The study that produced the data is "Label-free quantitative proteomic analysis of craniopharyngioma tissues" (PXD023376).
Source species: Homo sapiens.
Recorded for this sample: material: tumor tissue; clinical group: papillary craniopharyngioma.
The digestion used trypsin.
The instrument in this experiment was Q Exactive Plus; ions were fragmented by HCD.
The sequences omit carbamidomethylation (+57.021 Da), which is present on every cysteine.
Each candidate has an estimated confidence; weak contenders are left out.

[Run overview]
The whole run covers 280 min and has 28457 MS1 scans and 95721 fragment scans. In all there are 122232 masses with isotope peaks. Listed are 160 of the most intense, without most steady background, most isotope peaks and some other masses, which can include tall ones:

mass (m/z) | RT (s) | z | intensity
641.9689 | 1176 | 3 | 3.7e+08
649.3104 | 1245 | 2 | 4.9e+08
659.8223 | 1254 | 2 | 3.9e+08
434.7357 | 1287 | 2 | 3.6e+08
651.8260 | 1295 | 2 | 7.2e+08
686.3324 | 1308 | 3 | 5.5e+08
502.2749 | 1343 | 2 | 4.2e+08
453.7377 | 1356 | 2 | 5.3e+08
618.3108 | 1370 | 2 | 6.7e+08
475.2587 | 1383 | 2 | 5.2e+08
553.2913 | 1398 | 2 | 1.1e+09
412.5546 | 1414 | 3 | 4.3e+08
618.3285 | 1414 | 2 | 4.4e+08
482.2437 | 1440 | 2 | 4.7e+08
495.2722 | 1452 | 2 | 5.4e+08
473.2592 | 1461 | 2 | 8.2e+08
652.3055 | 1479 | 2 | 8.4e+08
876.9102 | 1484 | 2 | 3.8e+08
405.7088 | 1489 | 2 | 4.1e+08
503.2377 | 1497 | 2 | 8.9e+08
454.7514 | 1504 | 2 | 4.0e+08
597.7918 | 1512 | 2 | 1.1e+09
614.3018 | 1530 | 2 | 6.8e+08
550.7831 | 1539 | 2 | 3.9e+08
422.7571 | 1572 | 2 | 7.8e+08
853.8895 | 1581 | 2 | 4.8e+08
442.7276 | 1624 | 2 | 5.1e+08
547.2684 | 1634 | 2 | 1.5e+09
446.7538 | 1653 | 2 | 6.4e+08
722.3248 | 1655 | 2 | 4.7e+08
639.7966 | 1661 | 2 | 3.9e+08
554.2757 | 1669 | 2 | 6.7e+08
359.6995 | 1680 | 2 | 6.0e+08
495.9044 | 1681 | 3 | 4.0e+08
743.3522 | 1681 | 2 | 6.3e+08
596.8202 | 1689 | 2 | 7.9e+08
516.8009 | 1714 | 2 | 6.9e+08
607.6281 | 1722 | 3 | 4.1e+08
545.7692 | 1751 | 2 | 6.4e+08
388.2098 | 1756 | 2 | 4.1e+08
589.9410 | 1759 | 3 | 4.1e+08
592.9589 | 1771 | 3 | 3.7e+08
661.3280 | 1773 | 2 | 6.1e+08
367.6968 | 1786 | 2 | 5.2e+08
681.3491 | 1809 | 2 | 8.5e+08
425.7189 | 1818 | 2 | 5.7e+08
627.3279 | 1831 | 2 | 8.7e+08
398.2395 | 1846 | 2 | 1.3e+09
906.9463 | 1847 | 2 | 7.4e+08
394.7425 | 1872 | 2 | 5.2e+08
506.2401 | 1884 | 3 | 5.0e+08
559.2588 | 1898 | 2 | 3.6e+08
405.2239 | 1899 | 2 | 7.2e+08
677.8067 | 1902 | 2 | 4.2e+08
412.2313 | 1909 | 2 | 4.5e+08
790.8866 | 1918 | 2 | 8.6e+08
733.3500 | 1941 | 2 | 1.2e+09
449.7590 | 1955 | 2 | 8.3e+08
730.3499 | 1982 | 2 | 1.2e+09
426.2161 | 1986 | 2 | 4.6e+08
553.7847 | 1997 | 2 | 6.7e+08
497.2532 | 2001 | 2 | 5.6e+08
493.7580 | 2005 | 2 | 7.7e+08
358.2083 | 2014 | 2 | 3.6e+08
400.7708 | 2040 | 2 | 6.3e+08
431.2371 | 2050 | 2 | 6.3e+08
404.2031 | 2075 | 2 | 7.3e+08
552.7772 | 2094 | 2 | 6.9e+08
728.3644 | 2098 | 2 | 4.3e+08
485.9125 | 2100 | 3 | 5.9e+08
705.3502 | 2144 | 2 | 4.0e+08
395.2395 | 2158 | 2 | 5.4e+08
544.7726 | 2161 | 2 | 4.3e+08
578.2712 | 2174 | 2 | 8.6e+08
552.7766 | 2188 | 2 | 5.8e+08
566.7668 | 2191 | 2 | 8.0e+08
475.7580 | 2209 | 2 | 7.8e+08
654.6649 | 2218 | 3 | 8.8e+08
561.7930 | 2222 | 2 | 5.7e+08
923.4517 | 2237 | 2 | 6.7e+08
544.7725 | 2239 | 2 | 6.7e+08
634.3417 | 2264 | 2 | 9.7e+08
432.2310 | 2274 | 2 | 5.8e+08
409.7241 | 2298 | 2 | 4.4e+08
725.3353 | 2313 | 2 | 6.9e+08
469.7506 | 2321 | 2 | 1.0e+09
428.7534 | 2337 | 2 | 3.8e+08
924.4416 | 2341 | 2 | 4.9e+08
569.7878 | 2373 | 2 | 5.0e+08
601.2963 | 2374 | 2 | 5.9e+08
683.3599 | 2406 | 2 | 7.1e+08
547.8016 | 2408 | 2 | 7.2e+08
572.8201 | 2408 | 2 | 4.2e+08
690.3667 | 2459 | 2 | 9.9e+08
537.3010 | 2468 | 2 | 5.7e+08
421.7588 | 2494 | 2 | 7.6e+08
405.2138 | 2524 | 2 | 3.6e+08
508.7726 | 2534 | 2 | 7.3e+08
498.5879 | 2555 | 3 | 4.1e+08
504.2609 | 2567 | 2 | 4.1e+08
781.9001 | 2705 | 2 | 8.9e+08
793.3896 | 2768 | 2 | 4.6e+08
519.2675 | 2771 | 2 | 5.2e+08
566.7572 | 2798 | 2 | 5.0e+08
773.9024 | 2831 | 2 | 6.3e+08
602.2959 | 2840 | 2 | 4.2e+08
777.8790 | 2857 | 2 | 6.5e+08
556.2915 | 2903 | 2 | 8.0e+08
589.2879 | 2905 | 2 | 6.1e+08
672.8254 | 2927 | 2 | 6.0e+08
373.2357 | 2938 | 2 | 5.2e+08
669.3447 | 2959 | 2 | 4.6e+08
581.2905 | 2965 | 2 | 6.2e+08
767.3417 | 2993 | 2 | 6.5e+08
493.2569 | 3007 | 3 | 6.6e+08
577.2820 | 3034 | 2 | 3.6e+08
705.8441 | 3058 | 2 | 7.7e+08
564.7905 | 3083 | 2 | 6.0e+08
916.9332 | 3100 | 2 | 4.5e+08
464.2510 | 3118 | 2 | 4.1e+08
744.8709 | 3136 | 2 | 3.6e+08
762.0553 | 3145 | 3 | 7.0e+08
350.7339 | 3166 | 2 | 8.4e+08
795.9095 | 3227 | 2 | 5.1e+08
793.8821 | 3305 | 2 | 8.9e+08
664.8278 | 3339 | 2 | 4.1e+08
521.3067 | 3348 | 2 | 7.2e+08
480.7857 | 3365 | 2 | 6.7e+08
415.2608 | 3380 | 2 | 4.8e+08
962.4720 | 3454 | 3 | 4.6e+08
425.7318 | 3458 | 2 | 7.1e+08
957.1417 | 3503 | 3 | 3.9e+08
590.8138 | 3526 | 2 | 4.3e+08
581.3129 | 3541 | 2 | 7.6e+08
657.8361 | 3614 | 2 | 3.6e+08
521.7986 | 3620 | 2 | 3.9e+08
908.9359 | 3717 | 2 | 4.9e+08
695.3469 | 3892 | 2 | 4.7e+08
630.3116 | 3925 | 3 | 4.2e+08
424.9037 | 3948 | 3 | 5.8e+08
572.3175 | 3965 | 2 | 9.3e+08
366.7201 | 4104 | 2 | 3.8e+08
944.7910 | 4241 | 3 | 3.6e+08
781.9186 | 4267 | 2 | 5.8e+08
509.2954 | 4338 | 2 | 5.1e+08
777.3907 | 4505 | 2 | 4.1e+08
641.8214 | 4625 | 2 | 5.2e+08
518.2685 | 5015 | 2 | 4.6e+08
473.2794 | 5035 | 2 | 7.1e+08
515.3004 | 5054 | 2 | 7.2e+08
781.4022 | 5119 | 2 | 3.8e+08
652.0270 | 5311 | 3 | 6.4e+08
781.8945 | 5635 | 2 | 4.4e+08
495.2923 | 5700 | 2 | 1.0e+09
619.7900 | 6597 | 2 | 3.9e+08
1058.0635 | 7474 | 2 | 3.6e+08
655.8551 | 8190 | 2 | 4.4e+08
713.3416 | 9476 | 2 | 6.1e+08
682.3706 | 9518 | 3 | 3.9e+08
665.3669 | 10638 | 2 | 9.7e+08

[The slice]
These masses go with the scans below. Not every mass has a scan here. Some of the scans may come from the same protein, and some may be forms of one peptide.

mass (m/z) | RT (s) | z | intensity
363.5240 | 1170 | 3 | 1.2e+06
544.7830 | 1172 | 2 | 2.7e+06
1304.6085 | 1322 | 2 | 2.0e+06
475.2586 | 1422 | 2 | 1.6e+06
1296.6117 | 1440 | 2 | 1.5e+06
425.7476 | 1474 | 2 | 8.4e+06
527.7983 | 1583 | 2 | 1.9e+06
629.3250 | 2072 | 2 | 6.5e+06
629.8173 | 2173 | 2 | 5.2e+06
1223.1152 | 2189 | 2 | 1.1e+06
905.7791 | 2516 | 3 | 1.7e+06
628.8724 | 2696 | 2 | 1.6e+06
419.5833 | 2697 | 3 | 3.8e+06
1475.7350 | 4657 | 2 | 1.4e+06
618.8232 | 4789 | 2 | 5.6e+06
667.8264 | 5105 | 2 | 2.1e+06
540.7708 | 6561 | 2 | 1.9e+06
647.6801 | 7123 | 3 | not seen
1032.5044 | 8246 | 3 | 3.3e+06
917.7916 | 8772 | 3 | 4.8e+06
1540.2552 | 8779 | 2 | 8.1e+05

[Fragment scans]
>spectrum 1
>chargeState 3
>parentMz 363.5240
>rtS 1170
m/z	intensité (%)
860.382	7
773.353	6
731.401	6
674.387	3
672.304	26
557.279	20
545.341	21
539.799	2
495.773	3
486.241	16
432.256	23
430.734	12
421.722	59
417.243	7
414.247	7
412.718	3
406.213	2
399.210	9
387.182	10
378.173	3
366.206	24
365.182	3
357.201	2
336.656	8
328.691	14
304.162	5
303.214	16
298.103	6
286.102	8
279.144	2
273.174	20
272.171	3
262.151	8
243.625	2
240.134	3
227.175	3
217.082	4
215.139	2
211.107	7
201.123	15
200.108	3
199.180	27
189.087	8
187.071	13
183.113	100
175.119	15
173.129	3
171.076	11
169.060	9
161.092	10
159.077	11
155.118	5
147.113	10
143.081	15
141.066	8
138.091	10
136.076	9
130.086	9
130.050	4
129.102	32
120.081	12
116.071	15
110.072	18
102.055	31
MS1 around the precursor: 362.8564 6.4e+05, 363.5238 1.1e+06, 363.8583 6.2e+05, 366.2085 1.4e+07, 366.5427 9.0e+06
What each peak is: 147.113 (y(1)), 303.214 (y(2)), 432.256 (y(3)), 545.341 (y(4)), 273.174 (y(4)(2+)), 674.387 (y(5)), 731.401 (y(6)), 366.206 (y(6)(2+)), 129.102 (y(1)-H2O), 130.086 (y(1)-NH3), 414.247 (y(3)-H2O), 328.691 (y(5)-H2O(2+)), 357.201 (y(6)-H2O(2+)), 421.722 (y(7)-H2O(2+)), 211.107 (b(2)-H2O), 102.055 (a(1)), 201.123 (a(2))
Peptide: EVEGELERK (99%)

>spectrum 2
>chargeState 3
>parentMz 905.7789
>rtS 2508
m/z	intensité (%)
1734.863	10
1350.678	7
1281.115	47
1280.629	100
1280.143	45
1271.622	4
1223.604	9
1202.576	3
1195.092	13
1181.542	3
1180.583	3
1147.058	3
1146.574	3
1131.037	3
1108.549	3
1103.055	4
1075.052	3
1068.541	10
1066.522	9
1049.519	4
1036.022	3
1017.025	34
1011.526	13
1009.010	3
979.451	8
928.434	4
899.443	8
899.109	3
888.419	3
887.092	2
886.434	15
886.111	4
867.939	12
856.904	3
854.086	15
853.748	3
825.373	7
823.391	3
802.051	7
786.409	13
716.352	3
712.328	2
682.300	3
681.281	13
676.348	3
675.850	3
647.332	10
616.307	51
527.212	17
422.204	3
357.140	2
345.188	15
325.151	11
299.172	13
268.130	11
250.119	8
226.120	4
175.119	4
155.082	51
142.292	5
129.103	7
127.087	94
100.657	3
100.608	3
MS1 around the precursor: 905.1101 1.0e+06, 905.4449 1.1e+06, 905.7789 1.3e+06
What each peak is: none
Peptide: unassigned

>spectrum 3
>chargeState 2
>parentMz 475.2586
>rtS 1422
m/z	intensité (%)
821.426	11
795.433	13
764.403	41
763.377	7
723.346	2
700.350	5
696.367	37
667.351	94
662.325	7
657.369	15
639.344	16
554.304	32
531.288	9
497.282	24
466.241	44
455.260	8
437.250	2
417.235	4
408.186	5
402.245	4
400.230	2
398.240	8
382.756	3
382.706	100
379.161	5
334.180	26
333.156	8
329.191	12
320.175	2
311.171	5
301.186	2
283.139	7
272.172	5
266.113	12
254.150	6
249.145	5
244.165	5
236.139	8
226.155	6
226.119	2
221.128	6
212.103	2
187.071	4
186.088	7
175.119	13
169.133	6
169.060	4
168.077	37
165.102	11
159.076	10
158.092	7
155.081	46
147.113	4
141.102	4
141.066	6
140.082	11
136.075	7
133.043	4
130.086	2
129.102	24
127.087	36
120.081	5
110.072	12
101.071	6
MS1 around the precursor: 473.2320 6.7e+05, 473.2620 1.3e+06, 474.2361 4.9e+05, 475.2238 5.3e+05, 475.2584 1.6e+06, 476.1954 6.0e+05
What each peak is: 147.113 (y(1)), 301.186 (y(3)), 398.240 (y(4)), 455.260 (y(5)), 639.344 (y(7)), 320.175 (y(7)(2+)), 696.367 (y(8)), 795.433 (y(9)), 155.081 (b(2)), 254.150 (b(3)), 311.171 (b(4)), 129.102 (y(1)-H2O), 130.086 (y(1)-NH3), 236.139 (b(3)-H2O), 127.087 (a(2)), 226.155 (a(3))
Peptide: GPVGPSGPPGK (95%)

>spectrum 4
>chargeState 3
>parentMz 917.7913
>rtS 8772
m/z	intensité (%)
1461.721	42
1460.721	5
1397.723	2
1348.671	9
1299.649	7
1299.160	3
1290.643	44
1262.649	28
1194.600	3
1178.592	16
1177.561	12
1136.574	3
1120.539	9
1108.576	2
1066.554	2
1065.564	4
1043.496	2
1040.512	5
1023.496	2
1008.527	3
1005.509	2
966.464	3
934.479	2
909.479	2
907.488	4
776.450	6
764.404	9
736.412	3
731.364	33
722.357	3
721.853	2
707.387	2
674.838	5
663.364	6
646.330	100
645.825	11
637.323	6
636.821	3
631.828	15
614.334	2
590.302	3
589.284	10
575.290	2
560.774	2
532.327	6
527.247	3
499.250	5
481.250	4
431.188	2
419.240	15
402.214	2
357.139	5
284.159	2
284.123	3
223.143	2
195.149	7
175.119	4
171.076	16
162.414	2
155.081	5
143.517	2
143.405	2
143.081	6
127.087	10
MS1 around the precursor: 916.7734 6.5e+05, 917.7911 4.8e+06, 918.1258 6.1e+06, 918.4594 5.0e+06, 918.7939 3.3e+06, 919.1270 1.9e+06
What each peak is: 175.119 (y(1)), 419.240 (y(3)), 532.327 (y(4)), 663.364 (y(5)), 776.450 (y(6)), 907.488 (y(7)), 1008.527 (y(8)), 1065.564 (y(9)), 646.330 (y(11)(2+)), 1348.671 (y(12)), 674.838 (y(12)(2+)), 1461.721 (y(13)), 731.364 (y(13)(2+)), 155.081 (b(2)), 481.250 (b(5)), 764.404 (b(8)), 934.479 (b(10)), 1005.509 (b(11)), 1120.539 (b(12)), 560.774 (b(12)(2+)), 1177.561 (b(13)), 589.284 (b(13)(2+)), 1290.643 (b(14)), 645.825 (b(14)(2+)), 1460.721 (b(16)), 402.214 (y(3)-NH3), 636.821 (b(14)-H2O(2+)), 721.853 (b(16)-H2O(2+)), 127.087 (a(2)), 736.412 (a(8)), 1262.649 (a(14)), 143.081 (internal P(ox)G-CO), 171.076 (internal P(ox)G), 284.123 (internal P(ox)GP(ox)), 284.159 (internal P(ox)GL), 357.139 (internal P(ox)GAD), 527.247 (internal P(ox)GADGL)
Peptide: GPP(ox)GRP(ox)GLP(ox)GADGLP(ox)GP(ox)P(ox)GTMLMLPFR (65%) / none of these (35%)

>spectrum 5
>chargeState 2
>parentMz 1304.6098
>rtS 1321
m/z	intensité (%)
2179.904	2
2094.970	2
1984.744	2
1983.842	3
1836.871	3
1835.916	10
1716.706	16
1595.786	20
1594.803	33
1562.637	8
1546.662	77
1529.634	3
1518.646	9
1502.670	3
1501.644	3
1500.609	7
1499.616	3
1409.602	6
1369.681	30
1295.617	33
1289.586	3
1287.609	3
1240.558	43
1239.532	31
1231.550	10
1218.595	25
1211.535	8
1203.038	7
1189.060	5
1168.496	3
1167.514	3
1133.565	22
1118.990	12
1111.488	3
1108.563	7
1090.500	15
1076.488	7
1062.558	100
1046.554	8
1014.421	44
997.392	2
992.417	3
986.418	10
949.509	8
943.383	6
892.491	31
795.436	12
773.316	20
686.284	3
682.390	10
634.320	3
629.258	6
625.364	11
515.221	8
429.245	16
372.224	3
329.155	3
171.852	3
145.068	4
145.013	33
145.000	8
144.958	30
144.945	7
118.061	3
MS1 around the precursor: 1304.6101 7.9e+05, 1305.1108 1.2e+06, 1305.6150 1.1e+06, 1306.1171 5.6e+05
What each peak is: 372.224 (y(4)), 429.245 (y(5)), 625.364 (y(7)), 682.390 (y(8)), 795.436 (y(9)), 892.491 (y(10)), 949.509 (y(11)), 1062.558 (y(12)), 1369.681 (y(15)), 1594.803 (y(18)), 1835.916 (y(21)), 1218.595 (y(27)(2+)), 329.155 (b(3)), 515.221 (b(5)), 629.258 (b(6)), 686.284 (b(7)), 773.316 (b(8)), 943.383 (b(10)), 1014.421 (b(11)), 1111.488 (b(12)), 1168.496 (b(13)), 1239.532 (b(14)), 1409.602 (b(16)), 1546.662 (b(17)), 1716.706 (b(19)), 1983.842 (b(22)), 992.417 (b(22)(2+)), 1090.500 (b(24)(2+)), 1118.990 (b(25)(2+)), 1167.514 (b(26)(2+)), 1203.038 (b(27)(2+)), 1231.550 (b(28)(2+)), 997.392 (b(11)-NH3), 1529.634 (b(17)-NH3), 1211.535 (a(14)), 1295.617 (parent-H2O(2+))
Peptide: GDRGENGSP(ox)GAPGAP(ox)GHP(ox)GPP(ox)GPVGPAGK (75%) / none of these (25%)

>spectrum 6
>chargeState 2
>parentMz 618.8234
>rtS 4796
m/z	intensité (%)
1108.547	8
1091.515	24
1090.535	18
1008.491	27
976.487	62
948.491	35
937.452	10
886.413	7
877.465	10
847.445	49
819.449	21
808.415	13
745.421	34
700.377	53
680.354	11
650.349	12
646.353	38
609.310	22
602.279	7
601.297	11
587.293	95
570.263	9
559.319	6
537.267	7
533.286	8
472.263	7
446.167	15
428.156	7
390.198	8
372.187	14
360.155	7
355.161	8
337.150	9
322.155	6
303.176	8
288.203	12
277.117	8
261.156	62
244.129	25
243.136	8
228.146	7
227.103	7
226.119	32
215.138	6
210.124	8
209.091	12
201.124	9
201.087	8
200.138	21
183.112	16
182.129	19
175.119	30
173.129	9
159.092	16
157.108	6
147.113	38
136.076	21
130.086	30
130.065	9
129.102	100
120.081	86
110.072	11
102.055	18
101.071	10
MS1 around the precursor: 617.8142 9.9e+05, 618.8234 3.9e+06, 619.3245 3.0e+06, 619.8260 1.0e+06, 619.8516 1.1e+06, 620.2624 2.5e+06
What each peak is: 147.113 (y(1)), 261.156 (y(2)), 390.198 (y(3)), 537.267 (y(4)), 650.349 (y(5)), 228.146 (b(2)), 472.263 (b(4)), 587.293 (b(5)), 700.377 (b(6)), 847.445 (b(7)), 976.487 (b(8)), 1090.535 (b(9)), 129.102 (y(1)-H2O), 130.086 (y(1)-NH3), 244.129 (y(2)-NH3), 372.187 (y(3)-H2O), 570.263 (b(5)-NH3), 819.449 (a(7)), 948.491 (a(8)), 277.117 (internal FE), 360.155 (internal PFD), 102.055 (imm E), 120.081 (imm F)
Peptide: RAPFDLFENK (99%)

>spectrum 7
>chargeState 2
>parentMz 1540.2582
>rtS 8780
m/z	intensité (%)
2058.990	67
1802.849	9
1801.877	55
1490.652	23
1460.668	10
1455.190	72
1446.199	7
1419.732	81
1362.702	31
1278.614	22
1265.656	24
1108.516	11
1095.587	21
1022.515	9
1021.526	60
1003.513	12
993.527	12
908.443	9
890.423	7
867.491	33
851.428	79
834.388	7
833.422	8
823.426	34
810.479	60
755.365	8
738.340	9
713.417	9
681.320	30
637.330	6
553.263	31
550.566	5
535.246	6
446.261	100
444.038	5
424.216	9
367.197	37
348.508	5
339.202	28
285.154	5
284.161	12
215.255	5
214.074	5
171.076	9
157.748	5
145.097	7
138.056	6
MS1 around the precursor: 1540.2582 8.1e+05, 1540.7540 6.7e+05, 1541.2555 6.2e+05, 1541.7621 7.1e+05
What each peak is: 713.417 (y(7)), 810.479 (y(8)), 867.491 (y(9)), 1095.587 (y(11)), 1265.656 (y(13)), 1362.702 (y(14)), 1419.732 (y(15)), 1801.877 (y(19)), 2058.990 (y(22)), 1455.190 (y(31)(2+)), 284.161 (b(3)), 851.428 (b(9)), 908.443 (b(10)), 1021.526 (b(11)), 1278.614 (b(14)), 1446.199 (y(31)-H2O(2+)), 833.422 (b(9)-H2O), 834.388 (b(9)-NH3), 890.423 (b(10)-H2O), 1003.513 (b(11)-H2O), 823.426 (a(9)), 171.076 (internal P(ox)G), 367.197 (internal P(ox)GPV), 424.216 (internal P(ox)GPVG), 553.263 (internal P(ox)GPVGE)
Peptide: GIP(ox)GPVGEQGLP(ox)GSP(ox)GPDGPP(ox)GPMGPP(ox)GLP(ox)GLK (35%) / none of these (65%)

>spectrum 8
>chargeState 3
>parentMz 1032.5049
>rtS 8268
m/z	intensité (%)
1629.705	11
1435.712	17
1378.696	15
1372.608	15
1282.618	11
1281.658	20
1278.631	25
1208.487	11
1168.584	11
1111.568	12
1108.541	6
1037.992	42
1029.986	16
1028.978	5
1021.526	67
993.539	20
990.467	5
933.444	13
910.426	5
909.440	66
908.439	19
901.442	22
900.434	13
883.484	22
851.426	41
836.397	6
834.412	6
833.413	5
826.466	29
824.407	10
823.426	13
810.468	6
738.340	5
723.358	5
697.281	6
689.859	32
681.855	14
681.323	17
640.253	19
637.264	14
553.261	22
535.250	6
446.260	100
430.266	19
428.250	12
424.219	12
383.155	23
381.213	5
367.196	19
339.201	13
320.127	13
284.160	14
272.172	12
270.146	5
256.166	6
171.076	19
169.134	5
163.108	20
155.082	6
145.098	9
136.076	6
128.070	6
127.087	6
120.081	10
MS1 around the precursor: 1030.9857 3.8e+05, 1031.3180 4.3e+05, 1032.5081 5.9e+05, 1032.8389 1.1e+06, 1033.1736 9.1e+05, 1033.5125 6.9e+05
What each peak is: 430.266 (y(4)), 826.466 (y(8)), 883.484 (y(9)), 1111.568 (y(11)), 1168.584 (y(12)), 1281.658 (y(13)), 1378.696 (y(14)), 689.859 (y(14)(2+)), 1435.712 (y(15)), 824.407 (y(17)(2+)), 909.440 (y(19)(2+)), 1037.992 (y(22)(2+)), 284.160 (b(3)), 723.358 (b(8)), 851.426 (b(9)), 908.439 (b(10)), 1021.526 (b(11)), 1278.631 (b(14)), 900.434 (y(19)-H2O(2+)), 1028.978 (y(22)-H2O(2+)), 833.413 (b(9)-H2O), 834.412 (b(9)-NH3), 256.166 (a(3)), 823.426 (a(9)), 993.539 (a(11)), 127.087 (internal GP-CO), 155.082 (internal GP), 171.076 (internal P(ox)G), 367.196 (internal P(ox)GPV), 381.213 (internal IP(ox)GP), 383.155 (internal P(ox)GPD), 424.219 (internal P(ox)GPVG), 553.261 (internal P(ox)GPVGE)
Peptide: GIP(ox)GPVGEQGLP(ox)GSP(ox)GPDGPP(ox)GPMGP(ox)P(ox)GLP(ox)GLK (40%) / none of these (60%)

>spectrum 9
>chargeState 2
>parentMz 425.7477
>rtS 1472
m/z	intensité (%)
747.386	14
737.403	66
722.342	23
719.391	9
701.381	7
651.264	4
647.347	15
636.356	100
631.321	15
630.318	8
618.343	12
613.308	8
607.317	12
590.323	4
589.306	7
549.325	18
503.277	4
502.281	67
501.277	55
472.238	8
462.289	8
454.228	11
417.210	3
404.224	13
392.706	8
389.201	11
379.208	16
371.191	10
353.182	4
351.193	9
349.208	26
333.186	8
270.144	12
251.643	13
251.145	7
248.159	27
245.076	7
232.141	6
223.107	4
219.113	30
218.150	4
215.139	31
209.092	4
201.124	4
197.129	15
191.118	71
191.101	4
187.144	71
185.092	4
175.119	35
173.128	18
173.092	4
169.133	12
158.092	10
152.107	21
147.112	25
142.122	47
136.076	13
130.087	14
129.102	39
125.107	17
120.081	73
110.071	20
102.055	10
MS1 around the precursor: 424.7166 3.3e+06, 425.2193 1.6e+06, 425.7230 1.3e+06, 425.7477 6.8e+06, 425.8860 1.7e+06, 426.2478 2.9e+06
What each peak is: 147.112 (y(1)), 248.159 (y(2)), 349.208 (y(3)), 462.289 (y(4)), 549.325 (y(5)), 636.356 (y(6)), 737.403 (y(7)), 215.139 (b(2)), 389.201 (b(4)), 502.281 (b(5)), 129.102 (y(1)-H2O), 130.087 (y(1)-NH3), 618.343 (y(6)-H2O), 719.391 (y(7)-H2O), 197.129 (b(2)-H2O), 371.191 (b(4)-H2O), 187.144 (a(2)), 173.128 (internal SL-CO), 201.124 (internal SL)
Peptide: LTSSLTTK (98%)
Probably mixed in: AFEPATGR (2+, m/z 424.72): 175.119 (y(1)), 219.113 (b(2)), 232.141 (y(2)), 333.186 (y(3)), 404.224 (y(4)), 501.277 (y(5)), 630.318 (y(6))

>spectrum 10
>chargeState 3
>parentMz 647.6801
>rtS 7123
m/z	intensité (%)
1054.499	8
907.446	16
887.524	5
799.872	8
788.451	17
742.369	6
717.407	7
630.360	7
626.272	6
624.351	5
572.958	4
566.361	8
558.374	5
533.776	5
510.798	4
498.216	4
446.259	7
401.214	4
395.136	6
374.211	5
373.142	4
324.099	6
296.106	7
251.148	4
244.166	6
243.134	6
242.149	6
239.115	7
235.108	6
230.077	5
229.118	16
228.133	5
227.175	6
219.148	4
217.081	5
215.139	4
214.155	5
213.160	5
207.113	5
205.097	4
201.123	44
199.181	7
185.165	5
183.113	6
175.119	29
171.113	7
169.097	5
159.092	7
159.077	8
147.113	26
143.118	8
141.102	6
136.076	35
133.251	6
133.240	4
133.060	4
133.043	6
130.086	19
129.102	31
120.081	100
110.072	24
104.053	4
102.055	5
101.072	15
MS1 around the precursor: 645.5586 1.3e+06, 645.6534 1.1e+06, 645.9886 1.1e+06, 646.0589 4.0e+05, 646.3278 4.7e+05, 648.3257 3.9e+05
What each peak is: 147.113 (y(1)), 446.259 (y(4)), 717.407 (y(7)), 788.451 (y(8)), 887.524 (y(9)), 201.123 (b(2)), 498.216 (b(4)), 626.272 (b(5)), 907.446 (b(8)), 1054.499 (b(9)), 129.102 (y(1)-H2O), 130.086 (y(1)-NH3), 183.113 (b(2)-H2O), 141.102 (internal PA-CO), 143.118 (internal VA-CO), 159.077 (internal AS), 169.097 (internal PA), 171.113 (internal VA), 229.118 (internal VE), 242.149 (internal AAV), 101.072 (imm Q), 102.055 (imm E), 110.072 (imm H), 120.081 (imm F), 133.043 (imm C(cam))
Peptide: TVHCQPAIFVASLAAVEK (99%)

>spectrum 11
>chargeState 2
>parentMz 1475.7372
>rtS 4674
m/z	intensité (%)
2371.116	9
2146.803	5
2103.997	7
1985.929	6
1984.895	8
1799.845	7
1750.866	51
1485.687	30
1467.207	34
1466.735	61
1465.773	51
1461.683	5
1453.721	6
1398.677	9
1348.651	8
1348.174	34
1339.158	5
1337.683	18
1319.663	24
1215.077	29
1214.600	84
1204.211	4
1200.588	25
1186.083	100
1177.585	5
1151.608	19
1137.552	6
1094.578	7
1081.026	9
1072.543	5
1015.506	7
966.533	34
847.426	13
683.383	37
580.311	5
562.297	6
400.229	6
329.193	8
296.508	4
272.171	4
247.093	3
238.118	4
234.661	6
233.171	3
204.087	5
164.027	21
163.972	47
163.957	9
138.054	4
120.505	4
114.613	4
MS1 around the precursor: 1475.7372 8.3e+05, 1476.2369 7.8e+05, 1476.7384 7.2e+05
What each peak is: 272.171 (y(2)), 329.193 (y(3)), 400.229 (y(4)), 683.383 (y(7)), 966.533 (y(10)), 1094.578 (y(12)), 1151.608 (y(13)), 1337.683 (y(15)), 1465.773 (y(16)), 1750.866 (y(19)), 1081.026 (y(24)(2+)), 1137.552 (y(25)(2+)), 1186.083 (y(26)(2+)), 1214.600 (y(27)(2+)), 1319.663 (y(29)(2+)), 1348.174 (y(30)(2+)), 1398.677 (y(31)(2+)), 580.311 (b(7)), 847.426 (b(10)), 1015.506 (b(12)), 1072.543 (b(13)), 1200.588 (b(14)), 1485.687 (b(17)), 1799.845 (b(20)), 1177.585 (y(26)-NH3(2+)), 1339.158 (y(30)-H2O(2+)), 238.118 (b(3)-H2O), 562.297 (b(7)-H2O), 1466.735 (parent-H2O(2+)), 1467.207 (parent-NH3(2+))
Peptide: GPTGPIGPP(ox)GPAGQP(ox)GDKGEGGAP(ox)GLP(ox)GIAGPR (75%) / none of these (25%)

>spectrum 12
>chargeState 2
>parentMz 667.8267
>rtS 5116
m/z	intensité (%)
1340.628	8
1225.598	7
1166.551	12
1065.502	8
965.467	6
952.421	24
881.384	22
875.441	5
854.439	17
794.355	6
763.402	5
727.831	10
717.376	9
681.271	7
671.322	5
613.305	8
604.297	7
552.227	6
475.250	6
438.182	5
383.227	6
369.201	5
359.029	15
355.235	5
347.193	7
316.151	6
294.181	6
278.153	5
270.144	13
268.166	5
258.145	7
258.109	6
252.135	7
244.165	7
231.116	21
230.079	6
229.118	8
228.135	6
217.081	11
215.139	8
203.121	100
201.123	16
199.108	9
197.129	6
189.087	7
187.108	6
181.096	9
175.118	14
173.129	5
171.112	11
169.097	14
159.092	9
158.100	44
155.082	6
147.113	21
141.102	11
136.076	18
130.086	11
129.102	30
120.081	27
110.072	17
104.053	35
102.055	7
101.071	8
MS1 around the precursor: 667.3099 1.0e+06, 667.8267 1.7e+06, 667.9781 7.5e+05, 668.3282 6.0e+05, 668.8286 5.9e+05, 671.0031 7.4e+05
What each peak is: 147.113 (y(1)), 278.153 (y(2)), 438.182 (y(3)), 552.227 (y(4)), 681.271 (y(5)), 794.355 (y(6)), 881.384 (y(7)), 952.421 (y(8)), 1065.502 (y(9)), 1166.551 (y(10)), 169.097 (b(2)), 270.144 (b(3)), 383.227 (b(4)), 129.102 (y(1)-H2O), 130.086 (y(1)-NH3), 252.135 (b(3)-H2O), 141.102 (a(2)), 355.235 (a(4)), 102.055 (imm E), 104.053 (imm M)
Peptide: APTLASLENCMK (99%)

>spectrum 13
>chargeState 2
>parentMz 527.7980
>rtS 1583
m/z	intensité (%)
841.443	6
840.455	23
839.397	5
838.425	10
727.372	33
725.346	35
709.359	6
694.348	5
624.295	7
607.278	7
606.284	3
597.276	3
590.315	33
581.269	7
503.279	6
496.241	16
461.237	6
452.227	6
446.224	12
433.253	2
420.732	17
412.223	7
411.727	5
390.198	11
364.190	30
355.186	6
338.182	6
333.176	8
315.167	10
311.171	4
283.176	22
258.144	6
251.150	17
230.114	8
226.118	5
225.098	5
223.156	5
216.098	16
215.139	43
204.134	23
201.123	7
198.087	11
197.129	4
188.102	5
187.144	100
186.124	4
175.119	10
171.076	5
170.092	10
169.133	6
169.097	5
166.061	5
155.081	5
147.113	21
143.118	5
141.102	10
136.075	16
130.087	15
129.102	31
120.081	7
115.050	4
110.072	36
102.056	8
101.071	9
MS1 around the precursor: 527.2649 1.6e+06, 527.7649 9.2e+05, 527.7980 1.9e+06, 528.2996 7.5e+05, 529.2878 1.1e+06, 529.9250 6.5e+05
What each peak is: 147.113 (y(1)), 390.198 (y(3)), 503.279 (y(4)), 590.315 (y(5)), 727.372 (y(6)), 364.190 (y(6)(2+)), 840.455 (y(7)), 420.732 (y(7)(2+)), 215.139 (b(2)), 129.102 (y(1)-H2O), 130.087 (y(1)-NH3), 258.144 (y(2)-H2O), 709.359 (y(6)-H2O), 355.186 (y(6)-H2O(2+)), 411.727 (y(7)-H2O(2+)), 412.223 (y(7)-NH3(2+)), 197.129 (b(2)-H2O), 187.144 (a(2)), 201.123 (internal SI), 223.156 (internal IH-CO), 225.098 (internal HS), 251.150 (internal IH), 315.167 (internal SIN), 338.182 (internal IHS), 452.227 (internal HSIN), 102.056 (imm E), 110.072 (imm H)
Peptide: TIIHSINEK (99%)
Probably mixed in: GGTLTQYEGK (2+, m/z 527.26): 115.050 (b(2)), 204.134 (y(2)), 216.098 (b(3)), 333.176 (y(3)), 496.241 (y(4)), 624.295 (y(5)), 725.346 (y(6)), 838.425 (y(7))

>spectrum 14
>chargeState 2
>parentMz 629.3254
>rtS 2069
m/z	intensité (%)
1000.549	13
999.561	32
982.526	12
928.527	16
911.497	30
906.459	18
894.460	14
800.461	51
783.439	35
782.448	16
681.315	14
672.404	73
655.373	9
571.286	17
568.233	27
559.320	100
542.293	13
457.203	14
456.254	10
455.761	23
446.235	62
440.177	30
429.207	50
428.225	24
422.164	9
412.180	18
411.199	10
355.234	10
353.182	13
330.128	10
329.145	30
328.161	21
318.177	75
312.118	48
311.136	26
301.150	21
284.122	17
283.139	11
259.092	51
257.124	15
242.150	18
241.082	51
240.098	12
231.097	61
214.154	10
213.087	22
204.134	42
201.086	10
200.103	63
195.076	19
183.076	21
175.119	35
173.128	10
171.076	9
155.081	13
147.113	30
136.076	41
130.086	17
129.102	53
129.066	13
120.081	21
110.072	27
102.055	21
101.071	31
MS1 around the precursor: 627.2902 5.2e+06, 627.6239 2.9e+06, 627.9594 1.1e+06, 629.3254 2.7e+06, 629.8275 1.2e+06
What each peak is: 147.113 (y(1)), 204.134 (y(2)), 318.177 (y(3)), 446.235 (y(4)), 559.320 (y(5)), 672.404 (y(6)), 800.461 (y(7)), 928.527 (y(8)), 999.561 (y(9)), 259.092 (b(2)), 330.128 (b(3)), 129.102 (y(1)-H2O), 130.086 (y(1)-NH3), 301.150 (y(3)-NH3), 428.225 (y(4)-H2O), 429.207 (y(4)-NH3), 542.293 (y(5)-NH3), 655.373 (y(6)-NH3), 783.439 (y(7)-NH3), 911.497 (y(8)-NH3), 456.254 (y(8)-NH3(2+)), 982.526 (y(9)-NH3), 241.082 (b(2)-H2O), 312.118 (b(3)-H2O), 440.177 (b(4)-H2O), 568.233 (b(5)-H2O), 681.315 (b(6)-H2O), 102.055 (a(1)), 231.097 (a(2)), 183.076 (internal EA-H2O), 200.103 (internal AQ), 201.086 (internal EA), 214.154 (internal QL-CO), 242.150 (internal QL), 257.124 (internal QQ), 311.136 (internal EAQ-H2O), 328.161 (internal AQQ), 329.145 (internal EAQ), 355.234 (internal QLL), 457.203 (internal EAQQ), 101.071 (imm Q)
Peptide: EEAQQLLQNGK (99%)

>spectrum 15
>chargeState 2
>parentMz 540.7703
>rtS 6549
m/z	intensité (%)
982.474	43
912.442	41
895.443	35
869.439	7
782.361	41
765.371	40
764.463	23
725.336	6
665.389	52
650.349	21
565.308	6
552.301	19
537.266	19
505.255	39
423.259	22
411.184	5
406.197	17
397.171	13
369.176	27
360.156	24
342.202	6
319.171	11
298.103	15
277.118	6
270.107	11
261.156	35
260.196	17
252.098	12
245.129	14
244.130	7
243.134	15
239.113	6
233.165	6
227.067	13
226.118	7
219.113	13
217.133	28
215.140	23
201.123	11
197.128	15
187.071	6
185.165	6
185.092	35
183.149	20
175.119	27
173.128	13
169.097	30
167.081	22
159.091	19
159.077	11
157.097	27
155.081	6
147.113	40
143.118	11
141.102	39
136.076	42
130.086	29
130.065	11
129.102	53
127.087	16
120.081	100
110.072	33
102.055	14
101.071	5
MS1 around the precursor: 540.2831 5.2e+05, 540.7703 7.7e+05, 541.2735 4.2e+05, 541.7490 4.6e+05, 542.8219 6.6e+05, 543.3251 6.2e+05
Relative to scan 6, this peptide measures about 156.11 Da lighter. The peaks in common include that scan's y(1), y(2), y(4) and y(5).
What each peak is: 147.113 (y(1)), 261.156 (y(2)), 537.266 (y(4)), 650.349 (y(5)), 765.371 (y(6)), 912.442 (y(7)), 505.255 (y(8)(2+)), 169.097 (b(2)), 129.102 (y(1)-H2O), 130.086 (y(1)-NH3), 244.130 (y(2)-NH3), 141.102 (a(2)), 360.156 (internal PFD), 102.055 (imm E), 120.081 (imm F)
Peptide: APFDLFENK (99%)

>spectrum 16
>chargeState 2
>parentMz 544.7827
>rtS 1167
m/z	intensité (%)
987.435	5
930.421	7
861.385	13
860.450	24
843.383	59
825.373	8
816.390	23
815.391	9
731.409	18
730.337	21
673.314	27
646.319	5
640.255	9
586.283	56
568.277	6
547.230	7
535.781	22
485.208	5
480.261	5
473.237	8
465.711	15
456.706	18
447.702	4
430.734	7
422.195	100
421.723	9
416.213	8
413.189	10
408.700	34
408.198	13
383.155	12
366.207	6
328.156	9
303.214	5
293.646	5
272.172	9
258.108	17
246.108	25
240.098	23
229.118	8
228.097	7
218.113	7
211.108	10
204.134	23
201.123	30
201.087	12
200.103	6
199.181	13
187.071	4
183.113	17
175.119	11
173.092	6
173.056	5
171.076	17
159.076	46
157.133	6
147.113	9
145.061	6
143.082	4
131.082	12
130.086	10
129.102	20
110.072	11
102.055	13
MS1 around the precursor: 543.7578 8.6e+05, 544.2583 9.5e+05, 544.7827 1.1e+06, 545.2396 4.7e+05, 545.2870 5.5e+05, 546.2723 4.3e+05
Same neutral mass as scan 1, at another charge and at about the same time. Recurring here: that scan's y(1), y(2), y(6) and y(6)(2+).
What each peak is: 147.113 (y(1)), 303.214 (y(2)), 731.409 (y(6)), 366.207 (y(6)(2+)), 860.450 (y(7)), 480.261 (y(8)(2+)), 229.118 (b(2)), 129.102 (y(1)-H2O), 130.086 (y(1)-NH3), 421.723 (y(7)-H2O(2+)), 211.108 (b(2)-H2O), 102.055 (a(1)), 201.123 (a(2)), 535.781 (parent-H2O(2+))
Peptide: EVEGELERK (99%)

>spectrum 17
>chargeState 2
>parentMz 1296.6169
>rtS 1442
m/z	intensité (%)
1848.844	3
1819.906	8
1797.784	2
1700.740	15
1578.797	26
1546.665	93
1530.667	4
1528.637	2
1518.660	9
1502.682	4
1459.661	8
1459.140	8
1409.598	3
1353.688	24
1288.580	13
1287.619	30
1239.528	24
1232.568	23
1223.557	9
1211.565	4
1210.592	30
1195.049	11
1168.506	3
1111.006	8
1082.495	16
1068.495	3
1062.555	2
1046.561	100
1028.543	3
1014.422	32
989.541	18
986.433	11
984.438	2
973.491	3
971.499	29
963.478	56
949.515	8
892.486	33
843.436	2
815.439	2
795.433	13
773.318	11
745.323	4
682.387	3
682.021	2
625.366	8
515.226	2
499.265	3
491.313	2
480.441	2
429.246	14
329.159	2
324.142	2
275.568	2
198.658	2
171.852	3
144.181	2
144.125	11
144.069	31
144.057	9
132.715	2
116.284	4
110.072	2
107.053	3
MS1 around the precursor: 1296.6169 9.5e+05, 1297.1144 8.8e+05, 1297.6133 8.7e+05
What each peak is: 429.246 (y(5)), 625.366 (y(7)), 682.387 (y(8)), 795.433 (y(9)), 892.486 (y(10)), 949.515 (y(11)), 1046.561 (y(12)), 1353.688 (y(15)), 1578.797 (y(18)), 1819.906 (y(21)), 1210.592 (y(27)(2+)), 329.159 (b(3)), 515.226 (b(5)), 773.318 (b(8)), 1014.422 (b(11)), 1168.506 (b(13)), 1239.528 (b(14)), 1409.598 (b(16)), 1546.665 (b(17)), 1700.740 (b(19)), 1797.784 (b(20)), 984.438 (b(22)(2+)), 1082.495 (b(24)(2+)), 1111.006 (b(25)(2+)), 1195.049 (b(27)(2+)), 1223.557 (b(28)(2+)), 973.491 (y(23)-H2O(2+)), 1528.637 (b(17)-H2O), 745.323 (a(8)), 986.433 (a(11)), 1518.660 (a(17)), 1287.619 (parent-H2O(2+)), 110.072 (imm H)
Peptide: GDRGENGSP(ox)GAPGAP(ox)GHPGPP(ox)GPVGPAGK (70%) / none of these (30%)

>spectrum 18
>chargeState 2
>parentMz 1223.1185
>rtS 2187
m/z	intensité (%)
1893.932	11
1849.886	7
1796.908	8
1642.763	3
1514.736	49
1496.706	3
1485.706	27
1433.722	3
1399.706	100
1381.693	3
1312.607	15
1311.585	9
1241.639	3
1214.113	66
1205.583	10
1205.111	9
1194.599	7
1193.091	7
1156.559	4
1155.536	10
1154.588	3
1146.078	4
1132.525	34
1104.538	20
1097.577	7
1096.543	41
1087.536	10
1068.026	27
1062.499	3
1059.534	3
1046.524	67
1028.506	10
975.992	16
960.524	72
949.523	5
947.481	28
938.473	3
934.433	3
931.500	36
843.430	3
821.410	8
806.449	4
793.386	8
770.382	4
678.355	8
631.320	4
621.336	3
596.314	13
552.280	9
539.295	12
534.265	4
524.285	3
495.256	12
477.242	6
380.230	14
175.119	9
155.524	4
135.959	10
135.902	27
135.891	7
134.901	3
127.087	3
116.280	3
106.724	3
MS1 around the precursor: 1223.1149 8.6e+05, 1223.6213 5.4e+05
Relative to scan 3, this peptide measures about 1495.72 Da heavier. Shifted by that mass, divided by the ion's charge: scan 3's y(3) to 1796.908 (y(19) here), y(4) to 1893.932 (y(20) here), y(7)(2+) to 1068.026 (y(23)(2+) here).
What each peak is: 175.119 (y(1)), 539.295 (y(5)), 596.314 (y(6)), 806.449 (y(8)), 960.524 (y(10)), 1097.577 (y(11)), 1241.639 (y(13)), 1399.706 (y(15)), 1514.736 (y(16)), 1796.908 (y(19)), 1893.932 (y(20)), 947.481 (y(20)(2+)), 975.992 (y(21)(2+)), 1068.026 (y(23)(2+)), 1096.543 (y(24)(2+)), 1146.078 (y(25)(2+)), 1194.599 (y(26)(2+)), 495.256 (b(6)), 552.280 (b(7)), 931.500 (b(11)), 1046.524 (b(12)), 1485.706 (b(17)), 1087.536 (b(25)(2+)), 1381.693 (y(15)-H2O), 1496.706 (y(16)-H2O), 938.473 (y(20)-H2O(2+)), 1059.534 (y(23)-NH3(2+)), 477.242 (b(6)-H2O), 534.265 (b(7)-H2O), 631.320 (b(8)-H2O), 1028.506 (b(12)-H2O), 127.087 (a(2)), 524.285 (a(7)), 1214.113 (parent-H2O(2+)), 380.230 (internal PPGK)
Peptide: GPVGPSGPPGKDGTSGHPGPIGPP(ox)GPR (70%) / none of these (30%)

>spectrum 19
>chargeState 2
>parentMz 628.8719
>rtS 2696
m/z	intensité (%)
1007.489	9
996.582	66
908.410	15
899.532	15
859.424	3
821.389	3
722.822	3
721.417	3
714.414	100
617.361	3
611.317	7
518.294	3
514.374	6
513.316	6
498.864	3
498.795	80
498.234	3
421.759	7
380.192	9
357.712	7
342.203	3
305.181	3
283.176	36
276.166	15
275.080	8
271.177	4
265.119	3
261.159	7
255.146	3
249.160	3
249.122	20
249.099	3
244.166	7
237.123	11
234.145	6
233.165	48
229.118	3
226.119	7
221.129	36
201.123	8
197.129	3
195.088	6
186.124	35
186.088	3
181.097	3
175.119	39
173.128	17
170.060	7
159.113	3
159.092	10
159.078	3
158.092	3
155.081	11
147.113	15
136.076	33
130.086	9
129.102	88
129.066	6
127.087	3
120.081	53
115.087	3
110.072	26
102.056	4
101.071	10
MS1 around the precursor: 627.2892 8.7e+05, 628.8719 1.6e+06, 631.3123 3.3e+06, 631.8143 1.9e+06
What each peak is: 175.119 (y(1)), 276.166 (y(2)), 518.294 (y(4)), 617.361 (y(5)), 714.414 (y(6)), 357.712 (y(6)(2+)), 421.759 (y(7)(2+)), 899.532 (y(8)), 996.582 (y(9)), 498.795 (y(9)(2+)), 261.159 (b(2)), 158.092 (y(1)-NH3), 233.165 (a(2)), 127.087 (internal PG-CO), 155.081 (internal PG), 186.124 (internal GK), 197.129 (internal PV), 283.176 (internal PGK), 342.203 (internal VLE), 102.056 (imm E), 120.081 (imm F)
Peptide: FIPGKPVLETR (99%)

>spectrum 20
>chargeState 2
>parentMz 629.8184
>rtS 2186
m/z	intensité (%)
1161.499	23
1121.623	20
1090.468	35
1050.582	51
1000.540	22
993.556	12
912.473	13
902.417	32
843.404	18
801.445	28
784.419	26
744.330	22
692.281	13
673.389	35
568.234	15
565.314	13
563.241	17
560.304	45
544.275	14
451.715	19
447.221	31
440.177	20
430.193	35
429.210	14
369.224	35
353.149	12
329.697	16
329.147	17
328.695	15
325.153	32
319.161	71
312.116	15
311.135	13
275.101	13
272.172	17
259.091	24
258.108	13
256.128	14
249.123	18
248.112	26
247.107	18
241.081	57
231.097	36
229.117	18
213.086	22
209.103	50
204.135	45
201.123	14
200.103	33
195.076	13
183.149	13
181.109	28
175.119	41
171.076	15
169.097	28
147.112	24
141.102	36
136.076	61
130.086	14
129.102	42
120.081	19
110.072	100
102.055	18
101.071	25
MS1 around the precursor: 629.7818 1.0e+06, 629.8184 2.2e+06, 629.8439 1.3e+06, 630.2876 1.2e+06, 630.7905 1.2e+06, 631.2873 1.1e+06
Against scan 14, this peptide measures about 0.99 Da heavier. The peaks in common include scan 14's b(2), y(1) and y(2). Moved by the same mass: that scan's y(3) to 319.161, y(4) to 447.221, y(5) to 560.304, y(6) to 673.389, y(7) to 801.445.
What each peak is: 147.112 (y(1)), 204.135 (y(2)), 319.161 (y(3)), 447.221 (y(4)), 560.304 (y(5)), 673.389 (y(6)), 801.445 (y(7)), 1000.540 (y(9)), 259.091 (b(2)), 129.102 (y(1)-H2O), 130.086 (y(1)-NH3), 429.210 (y(4)-H2O), 430.193 (y(4)-NH3), 784.419 (y(7)-NH3), 912.473 (y(8)-NH3), 241.081 (b(2)-H2O), 312.116 (b(3)-H2O), 440.177 (b(4)-H2O), 568.234 (b(5)-H2O), 102.055 (a(1)), 231.097 (a(2)), 311.135 (internal EAQ-H2O), 329.147 (internal EAQ), 101.071 (imm Q)
Peptide: EEAQQLLQN(deam)GK (99%)

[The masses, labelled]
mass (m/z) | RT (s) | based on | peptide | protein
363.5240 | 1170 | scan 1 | EVEGELERK | LAMC2
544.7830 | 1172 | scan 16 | EVEGELERK | LAMC2
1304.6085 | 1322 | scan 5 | GDRGENGSP(ox)GAPGAP(ox)GHP(ox)GPP(ox)GPVGPAGK (uncertain) | COL3A1, if the peptide is right
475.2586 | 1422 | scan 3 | GPVGPSGPPGK | COL3A1
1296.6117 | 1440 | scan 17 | GDRGENGSP(ox)GAPGAP(ox)GHPGPP(ox)GPVGPAGK (uncertain) | COL3A1, if the peptide is right
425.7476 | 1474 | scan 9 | LTSSLTTK | UQCRC2 (or a close relative)
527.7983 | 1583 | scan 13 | TIIHSINEK | ITGB6
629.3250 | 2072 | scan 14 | EEAQQLLQNGK | LAMC2
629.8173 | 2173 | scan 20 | EEAQQLLQN(deam)GK | LAMC2
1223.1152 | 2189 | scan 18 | GPVGPSGPPGKDGTSGHPGPIGPP(ox)GPR (uncertain) | COL3A1, if the peptide is right
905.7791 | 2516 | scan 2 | unlabelled | -
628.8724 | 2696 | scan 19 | FIPGKPVLETR | NFU1
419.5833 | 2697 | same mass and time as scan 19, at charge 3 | FIPGKPVLETR | NFU1
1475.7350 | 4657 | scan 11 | GPTGPIGPP(ox)GPAGQP(ox)GDKGEGGAP(ox)GLP(ox)GIAGPR (uncertain) | COL3A1, if the peptide is right
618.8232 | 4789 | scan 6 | RAPFDLFENK | HSP90AB1 (or a close relative)
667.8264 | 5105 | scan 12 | APTLASLENCMK | SEC63
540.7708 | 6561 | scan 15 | APFDLFENK | HSP90AB1 (or a close relative)
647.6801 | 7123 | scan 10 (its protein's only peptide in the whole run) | TVHCQPAIFVASLAAVEK | MCAT (rests on one peptide)
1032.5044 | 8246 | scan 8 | GIP(ox)GPVGEQGLP(ox)GSP(ox)GPDGPP(ox)GPMGP(ox)P(ox)GLP(ox)GLK (only a guess) | COL5A1, if the peptide is right
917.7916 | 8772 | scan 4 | GPP(ox)GRP(ox)GLP(ox)GADGLP(ox)GP(ox)P(ox)GTMLMLPFR (uncertain) | COL5A1 (or a close relative), if the peptide is right
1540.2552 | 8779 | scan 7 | GIP(ox)GPVGEQGLP(ox)GSP(ox)GPDGPP(ox)GPMGPP(ox)GLP(ox)GLK (only a guess) | COL5A1, if the peptide is right

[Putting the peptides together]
- Scans 1, 14, 16 and 20: 2 peptides of Laminin subunit gamma-2 (LAMC2, Q13753). These scans cover residues 904-914 and 1055-1063 of its 1193 residues.
- Scans 6 and 15: 2 peptides of Heat shock protein HSP 90-beta (HSP90AB1, P08238). These scans cover residues 338-347 of its 724 residues. Each could also come from a close relative.